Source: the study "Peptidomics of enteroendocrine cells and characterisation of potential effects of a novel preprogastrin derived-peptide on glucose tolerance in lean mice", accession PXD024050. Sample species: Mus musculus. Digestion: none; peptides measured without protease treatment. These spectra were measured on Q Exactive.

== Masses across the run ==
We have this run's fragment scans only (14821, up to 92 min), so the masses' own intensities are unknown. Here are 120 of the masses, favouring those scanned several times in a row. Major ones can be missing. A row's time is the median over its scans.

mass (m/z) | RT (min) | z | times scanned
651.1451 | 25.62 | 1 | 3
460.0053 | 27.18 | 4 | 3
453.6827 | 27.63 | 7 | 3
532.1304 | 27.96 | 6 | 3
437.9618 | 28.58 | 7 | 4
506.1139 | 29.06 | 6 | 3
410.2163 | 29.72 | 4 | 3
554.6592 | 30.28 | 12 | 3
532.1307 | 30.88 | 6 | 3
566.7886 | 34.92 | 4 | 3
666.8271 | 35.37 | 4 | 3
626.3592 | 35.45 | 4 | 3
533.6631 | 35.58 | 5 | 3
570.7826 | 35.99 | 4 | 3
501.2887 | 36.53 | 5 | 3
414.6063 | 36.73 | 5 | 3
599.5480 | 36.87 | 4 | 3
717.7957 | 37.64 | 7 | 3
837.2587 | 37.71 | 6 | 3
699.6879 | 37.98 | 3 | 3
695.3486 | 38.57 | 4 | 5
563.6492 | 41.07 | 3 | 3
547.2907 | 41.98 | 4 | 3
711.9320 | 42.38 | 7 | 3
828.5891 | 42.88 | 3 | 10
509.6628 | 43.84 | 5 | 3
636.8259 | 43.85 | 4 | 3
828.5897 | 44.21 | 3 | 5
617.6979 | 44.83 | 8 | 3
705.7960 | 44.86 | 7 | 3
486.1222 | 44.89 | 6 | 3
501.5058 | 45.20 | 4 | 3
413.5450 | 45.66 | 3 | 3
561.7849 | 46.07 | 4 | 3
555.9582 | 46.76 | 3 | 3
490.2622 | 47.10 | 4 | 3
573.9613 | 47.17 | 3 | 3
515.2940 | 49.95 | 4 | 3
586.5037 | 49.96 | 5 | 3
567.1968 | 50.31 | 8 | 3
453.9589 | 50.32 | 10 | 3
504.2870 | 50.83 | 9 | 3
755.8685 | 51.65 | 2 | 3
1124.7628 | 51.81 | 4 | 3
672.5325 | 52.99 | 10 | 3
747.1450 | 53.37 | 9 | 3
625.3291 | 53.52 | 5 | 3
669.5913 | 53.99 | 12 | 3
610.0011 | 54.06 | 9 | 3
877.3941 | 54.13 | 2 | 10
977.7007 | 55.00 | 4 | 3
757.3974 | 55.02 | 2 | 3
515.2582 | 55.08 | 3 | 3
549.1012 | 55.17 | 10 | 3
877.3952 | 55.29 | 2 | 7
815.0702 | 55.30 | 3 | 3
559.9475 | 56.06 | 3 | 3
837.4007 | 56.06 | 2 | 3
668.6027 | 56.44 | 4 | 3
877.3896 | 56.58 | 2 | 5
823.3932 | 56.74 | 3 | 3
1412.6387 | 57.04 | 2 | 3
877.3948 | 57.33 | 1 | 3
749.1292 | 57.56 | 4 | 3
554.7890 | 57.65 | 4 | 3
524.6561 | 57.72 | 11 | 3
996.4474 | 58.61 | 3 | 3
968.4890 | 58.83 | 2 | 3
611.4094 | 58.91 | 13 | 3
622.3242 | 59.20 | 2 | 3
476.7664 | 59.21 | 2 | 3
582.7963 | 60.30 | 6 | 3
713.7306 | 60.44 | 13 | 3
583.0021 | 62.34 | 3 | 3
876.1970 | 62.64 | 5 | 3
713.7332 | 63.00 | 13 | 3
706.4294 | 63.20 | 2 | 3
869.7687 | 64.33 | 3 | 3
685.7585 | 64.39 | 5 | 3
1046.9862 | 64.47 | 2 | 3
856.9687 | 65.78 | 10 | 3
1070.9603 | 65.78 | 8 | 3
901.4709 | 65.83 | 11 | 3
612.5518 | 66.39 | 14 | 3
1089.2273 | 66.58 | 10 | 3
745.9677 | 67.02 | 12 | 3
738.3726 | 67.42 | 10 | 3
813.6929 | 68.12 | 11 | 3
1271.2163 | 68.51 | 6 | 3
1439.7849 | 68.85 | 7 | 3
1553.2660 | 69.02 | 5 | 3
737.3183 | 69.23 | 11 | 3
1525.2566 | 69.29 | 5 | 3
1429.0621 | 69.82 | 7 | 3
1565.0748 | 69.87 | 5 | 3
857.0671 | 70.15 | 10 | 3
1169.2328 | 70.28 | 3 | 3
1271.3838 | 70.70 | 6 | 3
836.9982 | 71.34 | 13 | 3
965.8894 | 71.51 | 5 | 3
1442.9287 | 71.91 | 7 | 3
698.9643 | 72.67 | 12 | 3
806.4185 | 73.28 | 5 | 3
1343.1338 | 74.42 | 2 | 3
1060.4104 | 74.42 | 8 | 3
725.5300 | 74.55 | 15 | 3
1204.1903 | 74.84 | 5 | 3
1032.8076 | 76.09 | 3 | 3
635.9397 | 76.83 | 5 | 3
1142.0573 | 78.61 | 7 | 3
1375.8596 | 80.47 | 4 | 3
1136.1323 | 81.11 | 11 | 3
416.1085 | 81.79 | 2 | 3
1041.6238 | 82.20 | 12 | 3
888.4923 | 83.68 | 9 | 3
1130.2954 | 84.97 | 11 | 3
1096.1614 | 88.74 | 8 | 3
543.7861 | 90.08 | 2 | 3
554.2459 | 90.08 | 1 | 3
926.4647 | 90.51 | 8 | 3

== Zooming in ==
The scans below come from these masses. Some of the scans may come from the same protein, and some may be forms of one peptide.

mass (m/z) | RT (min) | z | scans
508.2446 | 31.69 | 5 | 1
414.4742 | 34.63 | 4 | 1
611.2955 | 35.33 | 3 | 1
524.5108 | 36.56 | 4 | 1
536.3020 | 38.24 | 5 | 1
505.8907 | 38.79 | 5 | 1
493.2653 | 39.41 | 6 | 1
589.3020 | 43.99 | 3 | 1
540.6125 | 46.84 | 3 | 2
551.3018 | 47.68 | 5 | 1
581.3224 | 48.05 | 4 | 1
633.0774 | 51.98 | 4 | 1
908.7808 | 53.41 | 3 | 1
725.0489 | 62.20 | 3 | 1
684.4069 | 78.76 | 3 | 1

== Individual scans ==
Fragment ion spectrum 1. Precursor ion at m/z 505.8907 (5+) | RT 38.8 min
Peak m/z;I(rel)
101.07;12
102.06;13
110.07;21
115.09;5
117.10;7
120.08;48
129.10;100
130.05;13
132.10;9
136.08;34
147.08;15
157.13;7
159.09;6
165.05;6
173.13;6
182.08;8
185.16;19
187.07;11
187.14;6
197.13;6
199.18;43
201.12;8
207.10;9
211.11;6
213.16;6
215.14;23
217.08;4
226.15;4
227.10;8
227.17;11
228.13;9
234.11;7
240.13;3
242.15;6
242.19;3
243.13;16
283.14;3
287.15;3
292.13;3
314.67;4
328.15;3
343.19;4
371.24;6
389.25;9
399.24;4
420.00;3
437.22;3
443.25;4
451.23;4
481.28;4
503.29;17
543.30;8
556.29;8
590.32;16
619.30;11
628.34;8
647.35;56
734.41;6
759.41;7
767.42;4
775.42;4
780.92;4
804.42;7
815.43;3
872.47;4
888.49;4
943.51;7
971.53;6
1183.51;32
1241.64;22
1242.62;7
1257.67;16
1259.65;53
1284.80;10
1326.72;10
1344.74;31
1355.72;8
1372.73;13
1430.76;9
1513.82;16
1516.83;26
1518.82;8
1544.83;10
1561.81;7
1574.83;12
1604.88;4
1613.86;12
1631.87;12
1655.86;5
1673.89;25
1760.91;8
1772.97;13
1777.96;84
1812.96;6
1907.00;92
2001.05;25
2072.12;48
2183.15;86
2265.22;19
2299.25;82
Putative IDs:
1) IIVQNGKVVGVKSEGEIARC(+57.02)KQL - 0.90
Assignments: {"101.07": "imm(Q)", "102.06": "imm(E)", "132.10": "y1", "199.18": "a2", "227.17": "b2", "242.15": "y2-H2O", "243.13": "y2-NH3", "399.24": "internal NGKV", "759.41": "y13++", "775.42": "y6", "1574.83": "y14", "1673.89": "y15", "1772.97": "y16", "2072.12": "y19", "2183.15": "y20-NH3", "2299.25": "y21"}

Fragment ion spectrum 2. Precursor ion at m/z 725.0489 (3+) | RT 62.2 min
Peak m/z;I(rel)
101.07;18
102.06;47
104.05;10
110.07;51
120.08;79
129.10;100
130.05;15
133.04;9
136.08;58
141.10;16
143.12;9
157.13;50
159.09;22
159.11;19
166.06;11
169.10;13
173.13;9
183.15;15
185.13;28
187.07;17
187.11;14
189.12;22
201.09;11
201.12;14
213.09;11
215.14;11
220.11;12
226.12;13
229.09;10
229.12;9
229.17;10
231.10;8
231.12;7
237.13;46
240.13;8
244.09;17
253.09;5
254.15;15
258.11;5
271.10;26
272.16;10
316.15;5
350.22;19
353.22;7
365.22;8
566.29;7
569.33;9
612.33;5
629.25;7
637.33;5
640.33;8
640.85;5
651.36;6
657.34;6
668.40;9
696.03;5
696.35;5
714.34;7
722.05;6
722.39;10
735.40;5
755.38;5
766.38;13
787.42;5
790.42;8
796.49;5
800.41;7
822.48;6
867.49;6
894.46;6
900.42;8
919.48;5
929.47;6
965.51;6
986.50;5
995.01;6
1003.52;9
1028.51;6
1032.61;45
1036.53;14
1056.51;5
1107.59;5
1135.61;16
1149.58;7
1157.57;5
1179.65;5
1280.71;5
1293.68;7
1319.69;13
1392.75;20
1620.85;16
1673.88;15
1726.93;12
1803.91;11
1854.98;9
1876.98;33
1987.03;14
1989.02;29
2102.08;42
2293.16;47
Putative IDs:
1) ALSVETEYTFPLTEKVKAF - 0.99
Assignments: {"102.06": "imm(E)", "120.08": "imm(F)", "136.08": "imm(Y)", "157.13": "a2", "185.13": "b2", "254.15": "b3-H2O", "272.16": "b3", "316.15": "internal SVE", "353.22": "b4-H2O", "365.22": "y3", "569.33": "internal PLTEK", "722.39": "y12++", "822.48": "y7", "986.50": "y17-NH3++", "995.01": "y17++", "1032.61": "y9", "1280.71": "y11", "1673.88": "y14", "1989.02": "y17", "2102.08": "y18"}

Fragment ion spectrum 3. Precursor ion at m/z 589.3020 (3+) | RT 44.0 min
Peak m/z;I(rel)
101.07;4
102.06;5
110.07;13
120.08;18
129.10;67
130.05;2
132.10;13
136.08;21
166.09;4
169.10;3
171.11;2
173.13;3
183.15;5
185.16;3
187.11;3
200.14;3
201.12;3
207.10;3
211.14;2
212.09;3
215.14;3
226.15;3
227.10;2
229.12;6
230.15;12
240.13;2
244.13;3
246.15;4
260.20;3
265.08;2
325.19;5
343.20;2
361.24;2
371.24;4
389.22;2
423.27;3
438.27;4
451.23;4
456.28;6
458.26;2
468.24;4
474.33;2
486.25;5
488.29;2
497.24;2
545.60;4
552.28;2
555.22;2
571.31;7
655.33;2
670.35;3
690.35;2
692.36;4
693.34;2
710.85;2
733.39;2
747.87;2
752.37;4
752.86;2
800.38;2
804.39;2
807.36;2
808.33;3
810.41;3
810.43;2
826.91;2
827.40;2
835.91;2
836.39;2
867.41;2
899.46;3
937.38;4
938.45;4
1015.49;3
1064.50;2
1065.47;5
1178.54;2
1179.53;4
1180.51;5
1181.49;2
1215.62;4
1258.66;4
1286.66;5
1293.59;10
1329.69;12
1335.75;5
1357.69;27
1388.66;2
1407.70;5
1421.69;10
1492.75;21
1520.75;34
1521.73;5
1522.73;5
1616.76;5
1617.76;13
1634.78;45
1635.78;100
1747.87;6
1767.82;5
Putative IDs:
1) (+42.01)-ATKIDKEAC(+57.02)RAAYNL - 0.99
Assignments: {"102.06": "imm(E)", "132.10": "y1", "136.08": "imm(Y)", "187.11": "a2", "229.12": "y2-NH3", "246.15": "y2", "325.19": "b3-H2O", "343.20": "b3", "438.27": "b4-H2O", "456.28": "b4", "458.26": "internal TKID", "486.25": "internal IDKE", "571.31": "b5", "670.35": "b12-H2O++", "690.35": "y6-NH3", "752.37": "b13-NH3++", "810.43": "b7-H2O", "826.91": "y14++", "867.41": "y7", "938.45": "y8", "1178.54": "y10-NH3", "1215.62": "b10", "1258.66": "a11", "1286.66": "b11", "1293.59": "y11-NH3", "1329.69": "a12", "1357.69": "b12", "1492.75": "a13", "1520.75": "b13", "1616.76": "b14-H2O", "1617.76": "b14-NH3", "1634.78": "b14"}

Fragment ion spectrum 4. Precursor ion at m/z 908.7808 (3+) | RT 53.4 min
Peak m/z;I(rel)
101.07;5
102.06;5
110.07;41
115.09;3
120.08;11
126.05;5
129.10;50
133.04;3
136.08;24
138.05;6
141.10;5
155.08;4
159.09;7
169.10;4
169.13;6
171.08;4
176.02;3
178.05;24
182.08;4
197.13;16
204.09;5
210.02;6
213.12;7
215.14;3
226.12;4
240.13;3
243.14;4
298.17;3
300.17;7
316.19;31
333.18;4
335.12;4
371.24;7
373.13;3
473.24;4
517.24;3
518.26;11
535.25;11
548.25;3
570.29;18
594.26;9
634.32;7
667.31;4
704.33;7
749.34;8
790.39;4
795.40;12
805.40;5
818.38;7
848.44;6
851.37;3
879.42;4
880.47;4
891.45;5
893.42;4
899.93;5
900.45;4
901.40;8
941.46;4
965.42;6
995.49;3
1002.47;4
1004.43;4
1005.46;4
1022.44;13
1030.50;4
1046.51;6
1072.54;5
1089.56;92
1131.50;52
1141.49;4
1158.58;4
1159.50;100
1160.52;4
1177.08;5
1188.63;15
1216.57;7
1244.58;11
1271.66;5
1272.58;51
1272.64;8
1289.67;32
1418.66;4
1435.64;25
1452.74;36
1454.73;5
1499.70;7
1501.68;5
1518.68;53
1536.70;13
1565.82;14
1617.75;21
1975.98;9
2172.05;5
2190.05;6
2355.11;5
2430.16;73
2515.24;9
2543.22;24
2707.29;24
Putative IDs:
1) (+42.01)-SGGKYVDSEGHLYTVPIREQGNIY - 0.99
Assignments: {"101.07": "imm(Q)", "102.06": "a1", "110.07": "imm(H)", "136.08": "imm(Y)", "169.13": "internal VP-CO", "182.08": "y1", "197.13": "internal VP", "298.17": "internal TVP", "517.24": "b5-H2O", "535.25": "b5", "634.32": "b6", "749.34": "b7", "818.38": "b15++", "879.42": "y7", "880.47": "y15++", "965.42": "b9", "1004.43": "b10-H2O", "1022.44": "b10", "1072.54": "y9-NH3", "1089.56": "y9", "1131.50": "a11", "1141.49": "b11-H2O", "1158.58": "b21++", "1159.50": "b11", "1177.08": "y20++", "1188.63": "y10", "1244.58": "a12", "1271.66": "y11-H2O", "1272.58": "b12", "1272.64": "y11-NH3", "1289.67": "y11", "1435.64": "b13", "1452.74": "y12", "1518.68": "b14-H2O", "1536.70": "b14", "1565.82": "y13", "1617.75": "b15-H2O", "1975.98": "y17", "2172.05": "y19-H2O", "2190.05": "y19", "2430.16": "b22", "2515.24": "a23", "2543.22": "b23"}

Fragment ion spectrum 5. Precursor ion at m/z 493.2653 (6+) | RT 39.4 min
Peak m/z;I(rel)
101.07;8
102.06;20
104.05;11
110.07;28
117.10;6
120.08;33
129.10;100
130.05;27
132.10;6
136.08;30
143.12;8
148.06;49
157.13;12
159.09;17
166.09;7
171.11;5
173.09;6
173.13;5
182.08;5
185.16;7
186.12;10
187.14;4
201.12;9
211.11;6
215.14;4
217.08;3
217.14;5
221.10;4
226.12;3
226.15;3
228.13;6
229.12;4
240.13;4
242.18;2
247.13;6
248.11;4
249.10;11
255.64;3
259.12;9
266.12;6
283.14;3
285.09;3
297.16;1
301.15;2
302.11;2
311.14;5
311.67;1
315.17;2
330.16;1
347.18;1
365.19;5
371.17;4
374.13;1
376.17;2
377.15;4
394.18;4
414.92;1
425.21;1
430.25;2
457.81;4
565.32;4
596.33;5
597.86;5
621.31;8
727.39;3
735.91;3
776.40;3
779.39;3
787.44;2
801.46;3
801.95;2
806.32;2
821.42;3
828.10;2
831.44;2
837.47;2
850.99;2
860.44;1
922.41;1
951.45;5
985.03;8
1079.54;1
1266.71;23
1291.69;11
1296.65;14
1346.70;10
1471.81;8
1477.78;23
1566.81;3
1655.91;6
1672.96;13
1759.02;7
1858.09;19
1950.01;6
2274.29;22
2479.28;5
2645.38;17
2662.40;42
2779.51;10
Putative IDs: none found

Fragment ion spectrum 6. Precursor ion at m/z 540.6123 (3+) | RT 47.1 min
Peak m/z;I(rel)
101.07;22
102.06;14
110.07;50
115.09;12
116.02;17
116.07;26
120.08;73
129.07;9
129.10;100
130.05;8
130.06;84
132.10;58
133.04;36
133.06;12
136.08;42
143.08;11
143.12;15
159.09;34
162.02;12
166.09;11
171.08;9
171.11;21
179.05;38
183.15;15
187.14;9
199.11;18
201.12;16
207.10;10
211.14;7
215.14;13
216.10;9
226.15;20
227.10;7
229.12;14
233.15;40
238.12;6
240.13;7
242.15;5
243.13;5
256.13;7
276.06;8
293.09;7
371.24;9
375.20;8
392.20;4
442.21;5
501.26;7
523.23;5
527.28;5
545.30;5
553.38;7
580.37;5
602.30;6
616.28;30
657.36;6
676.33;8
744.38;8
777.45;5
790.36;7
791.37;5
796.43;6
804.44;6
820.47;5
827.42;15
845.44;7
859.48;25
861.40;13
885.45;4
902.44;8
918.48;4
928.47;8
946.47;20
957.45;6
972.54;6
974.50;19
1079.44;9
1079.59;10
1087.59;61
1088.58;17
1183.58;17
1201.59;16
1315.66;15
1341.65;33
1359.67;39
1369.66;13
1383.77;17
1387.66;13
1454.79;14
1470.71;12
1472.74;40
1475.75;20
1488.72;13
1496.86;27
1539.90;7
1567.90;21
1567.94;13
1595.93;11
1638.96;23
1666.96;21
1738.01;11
Putative IDs:
1) ARLC(+57.02)DKTTPTGWTL - 0.99
Assignments: {"132.10": "y1", "133.04": "imm(C(cam))", "159.09": "imm(W)", "215.14": "y2-H2O", "233.15": "y2", "501.26": "b4", "616.28": "b5", "744.38": "b6", "827.42": "b7-H2O", "845.44": "b7", "918.48": "a8", "928.47": "b8-H2O", "946.47": "b8", "1183.58": "b11-H2O", "1201.59": "b11", "1359.67": "a12", "1369.66": "b12-H2O", "1387.66": "b12", "1470.71": "b13-H2O", "1488.72": "b13"}

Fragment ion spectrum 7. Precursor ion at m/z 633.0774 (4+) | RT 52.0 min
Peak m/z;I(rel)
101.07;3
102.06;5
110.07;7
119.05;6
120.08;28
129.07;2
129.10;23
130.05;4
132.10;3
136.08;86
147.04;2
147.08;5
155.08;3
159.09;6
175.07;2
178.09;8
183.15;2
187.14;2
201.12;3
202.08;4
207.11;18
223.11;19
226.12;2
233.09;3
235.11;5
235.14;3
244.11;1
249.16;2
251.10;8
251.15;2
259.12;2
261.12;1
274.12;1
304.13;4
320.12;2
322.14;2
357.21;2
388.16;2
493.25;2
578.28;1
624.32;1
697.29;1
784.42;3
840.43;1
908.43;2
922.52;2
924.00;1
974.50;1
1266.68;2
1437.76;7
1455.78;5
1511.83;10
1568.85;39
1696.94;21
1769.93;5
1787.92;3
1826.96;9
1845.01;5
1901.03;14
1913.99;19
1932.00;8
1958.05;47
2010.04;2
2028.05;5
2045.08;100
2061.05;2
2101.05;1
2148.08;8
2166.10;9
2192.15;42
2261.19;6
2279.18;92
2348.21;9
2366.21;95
Putative IDs:
1) YSSFSGGFKGPQPRSLRVPAYDL - 0.99
Assignments: {"101.07": "imm(Q)", "120.08": "imm(F)", "132.10": "y1", "136.08": "imm(Y)", "147.08": "internal SS-CO", "155.08": "internal GP", "175.07": "internal SS", "201.12": "internal SL", "202.08": "internal SGG", "207.11": "internal SF-CO", "223.11": "a2", "226.12": "internal PQ", "233.09": "b2-H2O", "235.11": "internal SF", "251.10": "b2", "304.13": "internal SSF-H2O", "320.12": "b3-H2O", "322.14": "internal SSF", "578.28": "y5", "922.52": "y16++", "1511.83": "y13", "1568.85": "y14", "1696.94": "y15", "1901.03": "y17", "1958.05": "y18", "2028.05": "y19-NH3", "2045.08": "y19", "2192.15": "y20", "2261.19": "y21-H2O", "2279.18": "y21", "2348.21": "y22-H2O", "2366.21": "y22"}

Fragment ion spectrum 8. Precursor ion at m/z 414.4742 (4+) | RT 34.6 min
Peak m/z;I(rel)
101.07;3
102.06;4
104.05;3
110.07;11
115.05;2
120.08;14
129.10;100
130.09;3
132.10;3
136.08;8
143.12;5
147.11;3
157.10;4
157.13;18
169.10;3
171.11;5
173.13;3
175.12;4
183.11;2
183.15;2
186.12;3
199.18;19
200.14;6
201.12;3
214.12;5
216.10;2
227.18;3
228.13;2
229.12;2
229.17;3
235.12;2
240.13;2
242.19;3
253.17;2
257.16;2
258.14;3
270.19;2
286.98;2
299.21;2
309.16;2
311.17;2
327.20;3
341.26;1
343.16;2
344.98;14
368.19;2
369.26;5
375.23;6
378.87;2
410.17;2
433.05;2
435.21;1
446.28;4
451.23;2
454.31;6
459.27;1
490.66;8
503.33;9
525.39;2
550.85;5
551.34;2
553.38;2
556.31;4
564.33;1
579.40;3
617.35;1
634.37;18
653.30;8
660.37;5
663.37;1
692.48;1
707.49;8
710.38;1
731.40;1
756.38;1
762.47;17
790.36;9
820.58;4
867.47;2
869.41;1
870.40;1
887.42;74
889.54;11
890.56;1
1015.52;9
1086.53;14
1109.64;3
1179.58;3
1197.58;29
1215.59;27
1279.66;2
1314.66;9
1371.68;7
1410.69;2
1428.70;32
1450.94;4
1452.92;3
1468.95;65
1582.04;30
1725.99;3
Putative IDs:
1) IIGGVEAKPHSRPYM - 0.99
Assignments: {"102.06": "imm(E)", "104.05": "imm(M)", "110.07": "imm(H)", "136.08": "imm(Y)", "199.18": "a2", "214.12": "internal GGV", "227.18": "b2", "228.13": "internal IGG", "327.20": "internal IGGV", "343.16": "internal GGVE", "410.17": "y3", "435.21": "y7-H2O++", "653.30": "y5", "663.37": "b13-NH3++", "790.36": "y6", "869.41": "y7-H2O", "870.40": "y7-NH3", "887.42": "y7", "1015.52": "y8", "1197.58": "y10-H2O", "1215.59": "y10", "1314.66": "y11", "1371.68": "y12", "1410.69": "y13-H2O", "1428.70": "y13"}

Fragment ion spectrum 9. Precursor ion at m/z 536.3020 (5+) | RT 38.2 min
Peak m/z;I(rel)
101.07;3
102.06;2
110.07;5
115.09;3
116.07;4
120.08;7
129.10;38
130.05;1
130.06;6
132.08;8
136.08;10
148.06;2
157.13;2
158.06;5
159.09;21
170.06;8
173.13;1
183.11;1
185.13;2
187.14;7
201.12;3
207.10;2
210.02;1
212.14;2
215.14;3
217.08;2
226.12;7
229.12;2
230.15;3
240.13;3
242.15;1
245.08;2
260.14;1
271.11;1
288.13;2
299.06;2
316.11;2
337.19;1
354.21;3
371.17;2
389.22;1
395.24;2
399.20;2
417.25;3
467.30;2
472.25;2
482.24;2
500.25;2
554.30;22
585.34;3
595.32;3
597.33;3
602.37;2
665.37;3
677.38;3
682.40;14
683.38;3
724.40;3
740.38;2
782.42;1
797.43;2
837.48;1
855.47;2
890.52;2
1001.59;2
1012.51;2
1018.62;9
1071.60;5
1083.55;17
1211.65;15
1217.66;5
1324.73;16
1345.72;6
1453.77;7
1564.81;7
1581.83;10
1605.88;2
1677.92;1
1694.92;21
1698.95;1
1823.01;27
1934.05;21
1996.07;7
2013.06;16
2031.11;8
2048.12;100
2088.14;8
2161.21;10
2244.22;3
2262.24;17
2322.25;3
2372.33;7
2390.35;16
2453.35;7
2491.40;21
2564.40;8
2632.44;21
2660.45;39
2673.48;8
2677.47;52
Putative IDs:
1) WTKTLPQKIQELKASQDKHREL - 0.99
Assignments: {"102.06": "imm(E)", "110.07": "imm(H)", "159.09": "imm(W)", "187.14": "internal TL-CO", "212.14": "internal TK-H2O", "215.14": "internal TL", "226.12": "internal PQ", "230.15": "internal TK", "242.15": "internal IQ", "260.14": "a2", "288.13": "b2", "354.21": "internal PQK", "399.20": "b3-NH3", "417.25": "y3", "467.30": "internal LPQK", "500.25": "b4-NH3", "554.30": "y4", "665.37": "y5-NH3", "677.38": "b11++", "682.40": "y5", "683.38": "y17+++", "724.40": "internal PQKIQE", "782.42": "y13-H2O++", "797.43": "y6", "855.47": "b7", "1012.51": "y8", "1083.55": "y9", "1211.65": "y10", "1324.73": "y11", "1453.77": "y12", "1564.81": "y13-NH3", "1581.83": "y13", "1694.92": "y14", "1823.01": "y15", "1934.05": "y16-NH3", "1996.07": "b17", "2031.11": "y17-NH3", "2048.12": "y17", "2161.21": "y18", "2244.22": "b19-NH3", "2262.24": "y19", "2372.33": "y20-H2O", "2390.35": "y20", "2491.40": "y21", "2677.47": "precursor"}

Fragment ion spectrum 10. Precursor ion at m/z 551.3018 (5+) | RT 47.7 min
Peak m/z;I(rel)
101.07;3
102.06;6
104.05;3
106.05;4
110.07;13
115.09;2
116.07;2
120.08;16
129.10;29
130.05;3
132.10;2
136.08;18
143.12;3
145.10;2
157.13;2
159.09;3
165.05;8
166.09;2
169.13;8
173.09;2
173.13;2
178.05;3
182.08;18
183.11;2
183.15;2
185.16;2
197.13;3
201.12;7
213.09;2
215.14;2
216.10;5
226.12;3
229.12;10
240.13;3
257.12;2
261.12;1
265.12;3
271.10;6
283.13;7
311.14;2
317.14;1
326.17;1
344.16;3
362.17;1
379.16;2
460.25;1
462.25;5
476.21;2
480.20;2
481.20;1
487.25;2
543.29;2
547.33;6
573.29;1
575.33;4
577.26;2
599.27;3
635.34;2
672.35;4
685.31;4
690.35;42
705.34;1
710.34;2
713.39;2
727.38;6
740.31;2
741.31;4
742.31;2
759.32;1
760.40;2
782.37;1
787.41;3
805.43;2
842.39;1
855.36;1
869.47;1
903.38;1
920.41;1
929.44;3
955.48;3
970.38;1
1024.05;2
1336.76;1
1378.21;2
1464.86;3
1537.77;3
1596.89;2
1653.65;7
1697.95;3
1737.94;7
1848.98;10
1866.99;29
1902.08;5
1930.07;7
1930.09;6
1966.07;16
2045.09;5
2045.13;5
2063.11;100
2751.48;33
Putative IDs:
1) FRGTLDPVEKALRDAKLDKSQIHD - 0.99
Assignments: {"101.07": "imm(Q)", "102.06": "imm(E)", "110.07": "imm(H)", "120.08": "imm(F)", "169.13": "internal PV-CO", "197.13": "internal PV", "201.12": "internal LD-CO", "213.09": "internal DP", "215.14": "internal TL", "216.10": "internal SQ", "229.12": "internal LD", "271.10": "y2", "326.17": "internal LDP", "462.25": "b4", "547.33": "a5", "575.33": "b5", "599.27": "y5", "635.34": "y11++", "672.35": "b6-H2O", "690.35": "b6", "710.34": "y6-NH3", "727.38": "y6", "787.41": "b7", "805.43": "y14++", "842.39": "y7", "869.47": "y15++", "955.48": "y8", "1737.94": "y15", "1848.98": "y16-H2O", "1866.99": "y16", "1966.07": "y17", "2045.13": "y18-H2O", "2063.11": "y18"}

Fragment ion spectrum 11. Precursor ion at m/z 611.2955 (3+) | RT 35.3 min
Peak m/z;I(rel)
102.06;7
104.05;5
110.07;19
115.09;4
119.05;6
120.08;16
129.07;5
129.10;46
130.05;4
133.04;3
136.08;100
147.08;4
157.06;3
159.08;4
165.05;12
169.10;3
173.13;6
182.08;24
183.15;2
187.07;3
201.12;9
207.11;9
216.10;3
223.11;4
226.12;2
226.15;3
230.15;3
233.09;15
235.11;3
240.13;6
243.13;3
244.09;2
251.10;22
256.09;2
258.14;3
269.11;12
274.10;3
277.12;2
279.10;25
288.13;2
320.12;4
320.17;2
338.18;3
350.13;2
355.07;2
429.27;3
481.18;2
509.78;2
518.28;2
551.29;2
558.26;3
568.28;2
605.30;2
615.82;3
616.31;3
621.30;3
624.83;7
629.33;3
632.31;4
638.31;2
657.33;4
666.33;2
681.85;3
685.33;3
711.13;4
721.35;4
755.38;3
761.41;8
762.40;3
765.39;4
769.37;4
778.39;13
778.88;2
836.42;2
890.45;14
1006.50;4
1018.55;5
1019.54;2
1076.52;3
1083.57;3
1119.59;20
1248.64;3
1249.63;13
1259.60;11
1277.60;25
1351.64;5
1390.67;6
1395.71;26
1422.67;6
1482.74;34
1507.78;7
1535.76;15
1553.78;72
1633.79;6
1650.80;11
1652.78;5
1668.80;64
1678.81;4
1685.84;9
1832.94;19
Putative IDs:
1) YDASFETKESRKEEL - 0.99
Assignments: {"102.06": "imm(E)", "120.08": "imm(F)", "136.08": "imm(Y)", "159.08": "internal AS", "187.07": "internal DA", "207.11": "internal SF-CO", "230.15": "internal TK", "235.11": "internal SF", "240.13": "internal KE-H2O", "243.13": "y2-H2O", "251.10": "a2", "256.09": "internal DAS-H2O", "258.14": "internal KE", "274.10": "internal DAS", "277.12": "internal FE", "279.10": "b2", "350.13": "b3", "509.78": "y8++", "518.28": "y4", "605.30": "precursor-H2O+++", "615.82": "y10-H2O++", "616.31": "y10-NH3++", "761.41": "y6", "890.45": "y7", "1018.55": "y8", "1119.59": "y9", "1248.64": "y10", "1395.71": "y11", "1482.74": "y12", "1535.76": "y13-H2O", "1553.78": "y13", "1650.80": "y14-H2O", "1668.80": "y14"}

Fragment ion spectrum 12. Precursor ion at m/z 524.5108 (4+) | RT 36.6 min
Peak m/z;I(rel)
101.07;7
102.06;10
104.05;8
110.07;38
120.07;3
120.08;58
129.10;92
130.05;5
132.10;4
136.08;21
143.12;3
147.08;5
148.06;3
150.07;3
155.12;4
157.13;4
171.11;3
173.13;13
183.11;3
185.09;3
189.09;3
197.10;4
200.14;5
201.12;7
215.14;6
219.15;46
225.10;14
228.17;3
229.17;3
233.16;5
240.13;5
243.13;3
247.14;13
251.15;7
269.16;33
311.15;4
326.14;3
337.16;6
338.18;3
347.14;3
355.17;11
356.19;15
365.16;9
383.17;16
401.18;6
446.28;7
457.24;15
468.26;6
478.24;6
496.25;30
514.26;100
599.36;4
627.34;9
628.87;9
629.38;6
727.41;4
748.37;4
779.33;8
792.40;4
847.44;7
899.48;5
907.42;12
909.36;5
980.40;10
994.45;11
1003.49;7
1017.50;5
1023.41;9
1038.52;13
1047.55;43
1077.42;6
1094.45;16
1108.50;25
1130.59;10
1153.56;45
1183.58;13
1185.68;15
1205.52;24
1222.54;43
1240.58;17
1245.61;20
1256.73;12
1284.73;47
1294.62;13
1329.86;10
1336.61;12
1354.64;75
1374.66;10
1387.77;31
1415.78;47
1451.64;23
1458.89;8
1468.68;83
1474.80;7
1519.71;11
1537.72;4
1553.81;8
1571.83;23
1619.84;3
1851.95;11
Putative IDs:
1) FVKAGSRYEDSNNLGTSHL - 0.99
Assignments: {"102.06": "imm(E)", "110.07": "imm(H)", "120.08": "imm(F)", "132.10": "y1", "136.08": "imm(Y)", "143.12": "internal LG-CO", "171.11": "internal LG", "189.09": "internal TS", "197.10": "internal SH-CO", "200.14": "internal KA", "219.15": "a2", "225.10": "internal SH", "228.17": "internal VK", "247.14": "b2", "251.15": "y2-H2O", "269.16": "y2", "326.14": "internal TSH", "338.18": "y3-H2O", "356.19": "y3", "383.17": "internal GTSH", "446.28": "b4", "457.24": "y4", "496.25": "y5-H2O", "514.26": "y5", "627.34": "y6", "1038.52": "b9", "1153.56": "b10", "1240.58": "b11", "1354.64": "b12", "1451.64": "b13-NH3", "1468.68": "b13"}

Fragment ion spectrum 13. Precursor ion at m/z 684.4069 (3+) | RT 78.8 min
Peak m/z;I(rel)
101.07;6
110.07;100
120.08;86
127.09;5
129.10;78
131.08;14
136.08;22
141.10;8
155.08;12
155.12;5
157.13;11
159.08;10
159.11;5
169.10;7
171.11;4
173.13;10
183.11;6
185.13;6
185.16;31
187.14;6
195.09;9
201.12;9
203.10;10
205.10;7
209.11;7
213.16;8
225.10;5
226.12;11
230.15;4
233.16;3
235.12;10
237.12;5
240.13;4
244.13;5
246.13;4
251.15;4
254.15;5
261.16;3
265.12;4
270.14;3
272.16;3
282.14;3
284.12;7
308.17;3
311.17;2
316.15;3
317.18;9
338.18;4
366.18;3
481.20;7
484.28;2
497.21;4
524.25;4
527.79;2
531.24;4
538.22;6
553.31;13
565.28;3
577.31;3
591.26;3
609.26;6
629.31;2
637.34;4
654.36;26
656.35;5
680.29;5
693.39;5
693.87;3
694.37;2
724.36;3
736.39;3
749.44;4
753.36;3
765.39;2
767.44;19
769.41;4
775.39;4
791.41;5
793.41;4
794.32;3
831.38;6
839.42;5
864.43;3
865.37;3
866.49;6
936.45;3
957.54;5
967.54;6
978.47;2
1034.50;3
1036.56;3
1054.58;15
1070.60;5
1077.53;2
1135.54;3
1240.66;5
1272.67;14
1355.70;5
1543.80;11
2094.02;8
Putative IDs: none found

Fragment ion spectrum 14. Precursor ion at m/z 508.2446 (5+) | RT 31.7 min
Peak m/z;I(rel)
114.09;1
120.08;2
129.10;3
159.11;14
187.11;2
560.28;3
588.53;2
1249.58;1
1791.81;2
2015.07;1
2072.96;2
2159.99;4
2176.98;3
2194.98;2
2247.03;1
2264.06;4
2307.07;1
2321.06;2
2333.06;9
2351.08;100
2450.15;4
Putative IDs:
1) SVSSSSYRRMFGGSGTSSRPSSNR - 0.60
2) something else - 0.40
Assignments: {"120.08": "imm(F)", "159.11": "a2", "187.11": "b2", "560.28": "y5", "1249.58": "y13", "2072.96": "y19-NH3", "2159.99": "y20-NH3", "2247.03": "y21-NH3", "2264.06": "y21", "2333.06": "y22-H2O", "2351.08": "y22", "2450.15": "y23"}

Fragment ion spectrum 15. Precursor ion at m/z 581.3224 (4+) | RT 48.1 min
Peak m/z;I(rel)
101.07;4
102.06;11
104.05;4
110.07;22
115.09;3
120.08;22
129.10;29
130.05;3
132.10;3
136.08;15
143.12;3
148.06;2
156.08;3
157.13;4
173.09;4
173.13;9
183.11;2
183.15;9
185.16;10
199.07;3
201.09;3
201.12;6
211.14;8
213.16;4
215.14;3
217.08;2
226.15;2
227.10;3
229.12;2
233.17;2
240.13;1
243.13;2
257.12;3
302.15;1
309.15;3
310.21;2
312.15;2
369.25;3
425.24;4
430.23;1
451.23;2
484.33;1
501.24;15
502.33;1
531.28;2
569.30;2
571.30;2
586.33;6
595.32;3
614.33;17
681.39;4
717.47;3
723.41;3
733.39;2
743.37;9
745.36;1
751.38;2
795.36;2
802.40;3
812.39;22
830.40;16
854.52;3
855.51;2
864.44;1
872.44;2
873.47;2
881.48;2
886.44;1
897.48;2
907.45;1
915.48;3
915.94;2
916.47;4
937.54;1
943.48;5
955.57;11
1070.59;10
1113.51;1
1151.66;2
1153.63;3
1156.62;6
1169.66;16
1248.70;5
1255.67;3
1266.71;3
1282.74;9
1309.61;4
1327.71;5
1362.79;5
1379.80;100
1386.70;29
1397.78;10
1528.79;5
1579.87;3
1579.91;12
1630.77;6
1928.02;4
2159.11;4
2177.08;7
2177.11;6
Putative IDs:
1) RETNLESLPLVDTHSKRTLL - 0.99
Assignments: {"102.06": "imm(E)", "110.07": "imm(H)", "132.10": "y1", "173.13": "internal SL-CO", "183.11": "internal SL-H2O", "183.15": "internal LP-CO", "185.16": "internal LV-CO", "199.07": "internal ES-H2O", "201.12": "internal SL", "211.14": "internal LP", "213.16": "internal LV", "215.14": "internal TL", "217.08": "internal ES", "243.13": "internal LE", "310.21": "internal PLV", "425.24": "internal PLVD", "484.33": "y4-H2O", "501.24": "b4", "502.33": "y4", "586.33": "a5", "614.33": "b5", "743.37": "b6", "802.40": "a7", "812.39": "b7-H2O", "830.40": "b7", "854.52": "y7", "915.48": "a8", "943.48": "b8", "955.57": "y8", "1070.59": "y9", "1151.66": "y10-H2O", "1169.66": "y10", "1282.74": "y11", "1379.80": "y12", "1579.91": "y14"}

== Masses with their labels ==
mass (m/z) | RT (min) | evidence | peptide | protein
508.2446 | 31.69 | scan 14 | SVSSSSYRRMFGGSGTSSRPSSNR (uncertain) | Vim, if the peptide is right
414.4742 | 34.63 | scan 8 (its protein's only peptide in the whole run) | IIGGVEAKPHSRPYM | Mcpt2 (rests on one peptide)
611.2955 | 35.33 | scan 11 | YDASFETKESRKEEL | Dstn
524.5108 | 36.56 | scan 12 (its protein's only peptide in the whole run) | FVKAGSRYEDSNNLGTSHL | Uqcrc2 (rests on one peptide)
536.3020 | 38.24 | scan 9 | WTKTLPQKIQELKASQDKHREL | Ces2c
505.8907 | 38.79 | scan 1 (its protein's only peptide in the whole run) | IIVQNGKVVGVKSEGEIARC(+57.02)KQL | Gdi2 (rests on one peptide)
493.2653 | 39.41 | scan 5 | not assigned | -
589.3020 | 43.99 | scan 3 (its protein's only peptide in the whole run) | (+42.01)-ATKIDKEAC(+57.02)RAAYNL | Cotl1 (rests on one peptide)
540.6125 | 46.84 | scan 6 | ARLC(+57.02)DKTTPTGWTL | Ckmt1
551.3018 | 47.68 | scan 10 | FRGTLDPVEKALRDAKLDKSQIHD | Hspa8
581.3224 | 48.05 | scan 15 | RETNLESLPLVDTHSKRTLL | Vim
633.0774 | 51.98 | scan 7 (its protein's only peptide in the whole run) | YSSFSGGFKGPQPRSLRVPAYDL | Vwa5a (rests on one peptide)
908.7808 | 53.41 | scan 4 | (+42.01)-SGGKYVDSEGHLYTVPIREQGNIY | Cav1
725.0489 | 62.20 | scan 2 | ALSVETEYTFPLTEKVKAF | Rplp0
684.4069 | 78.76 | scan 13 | not assigned | -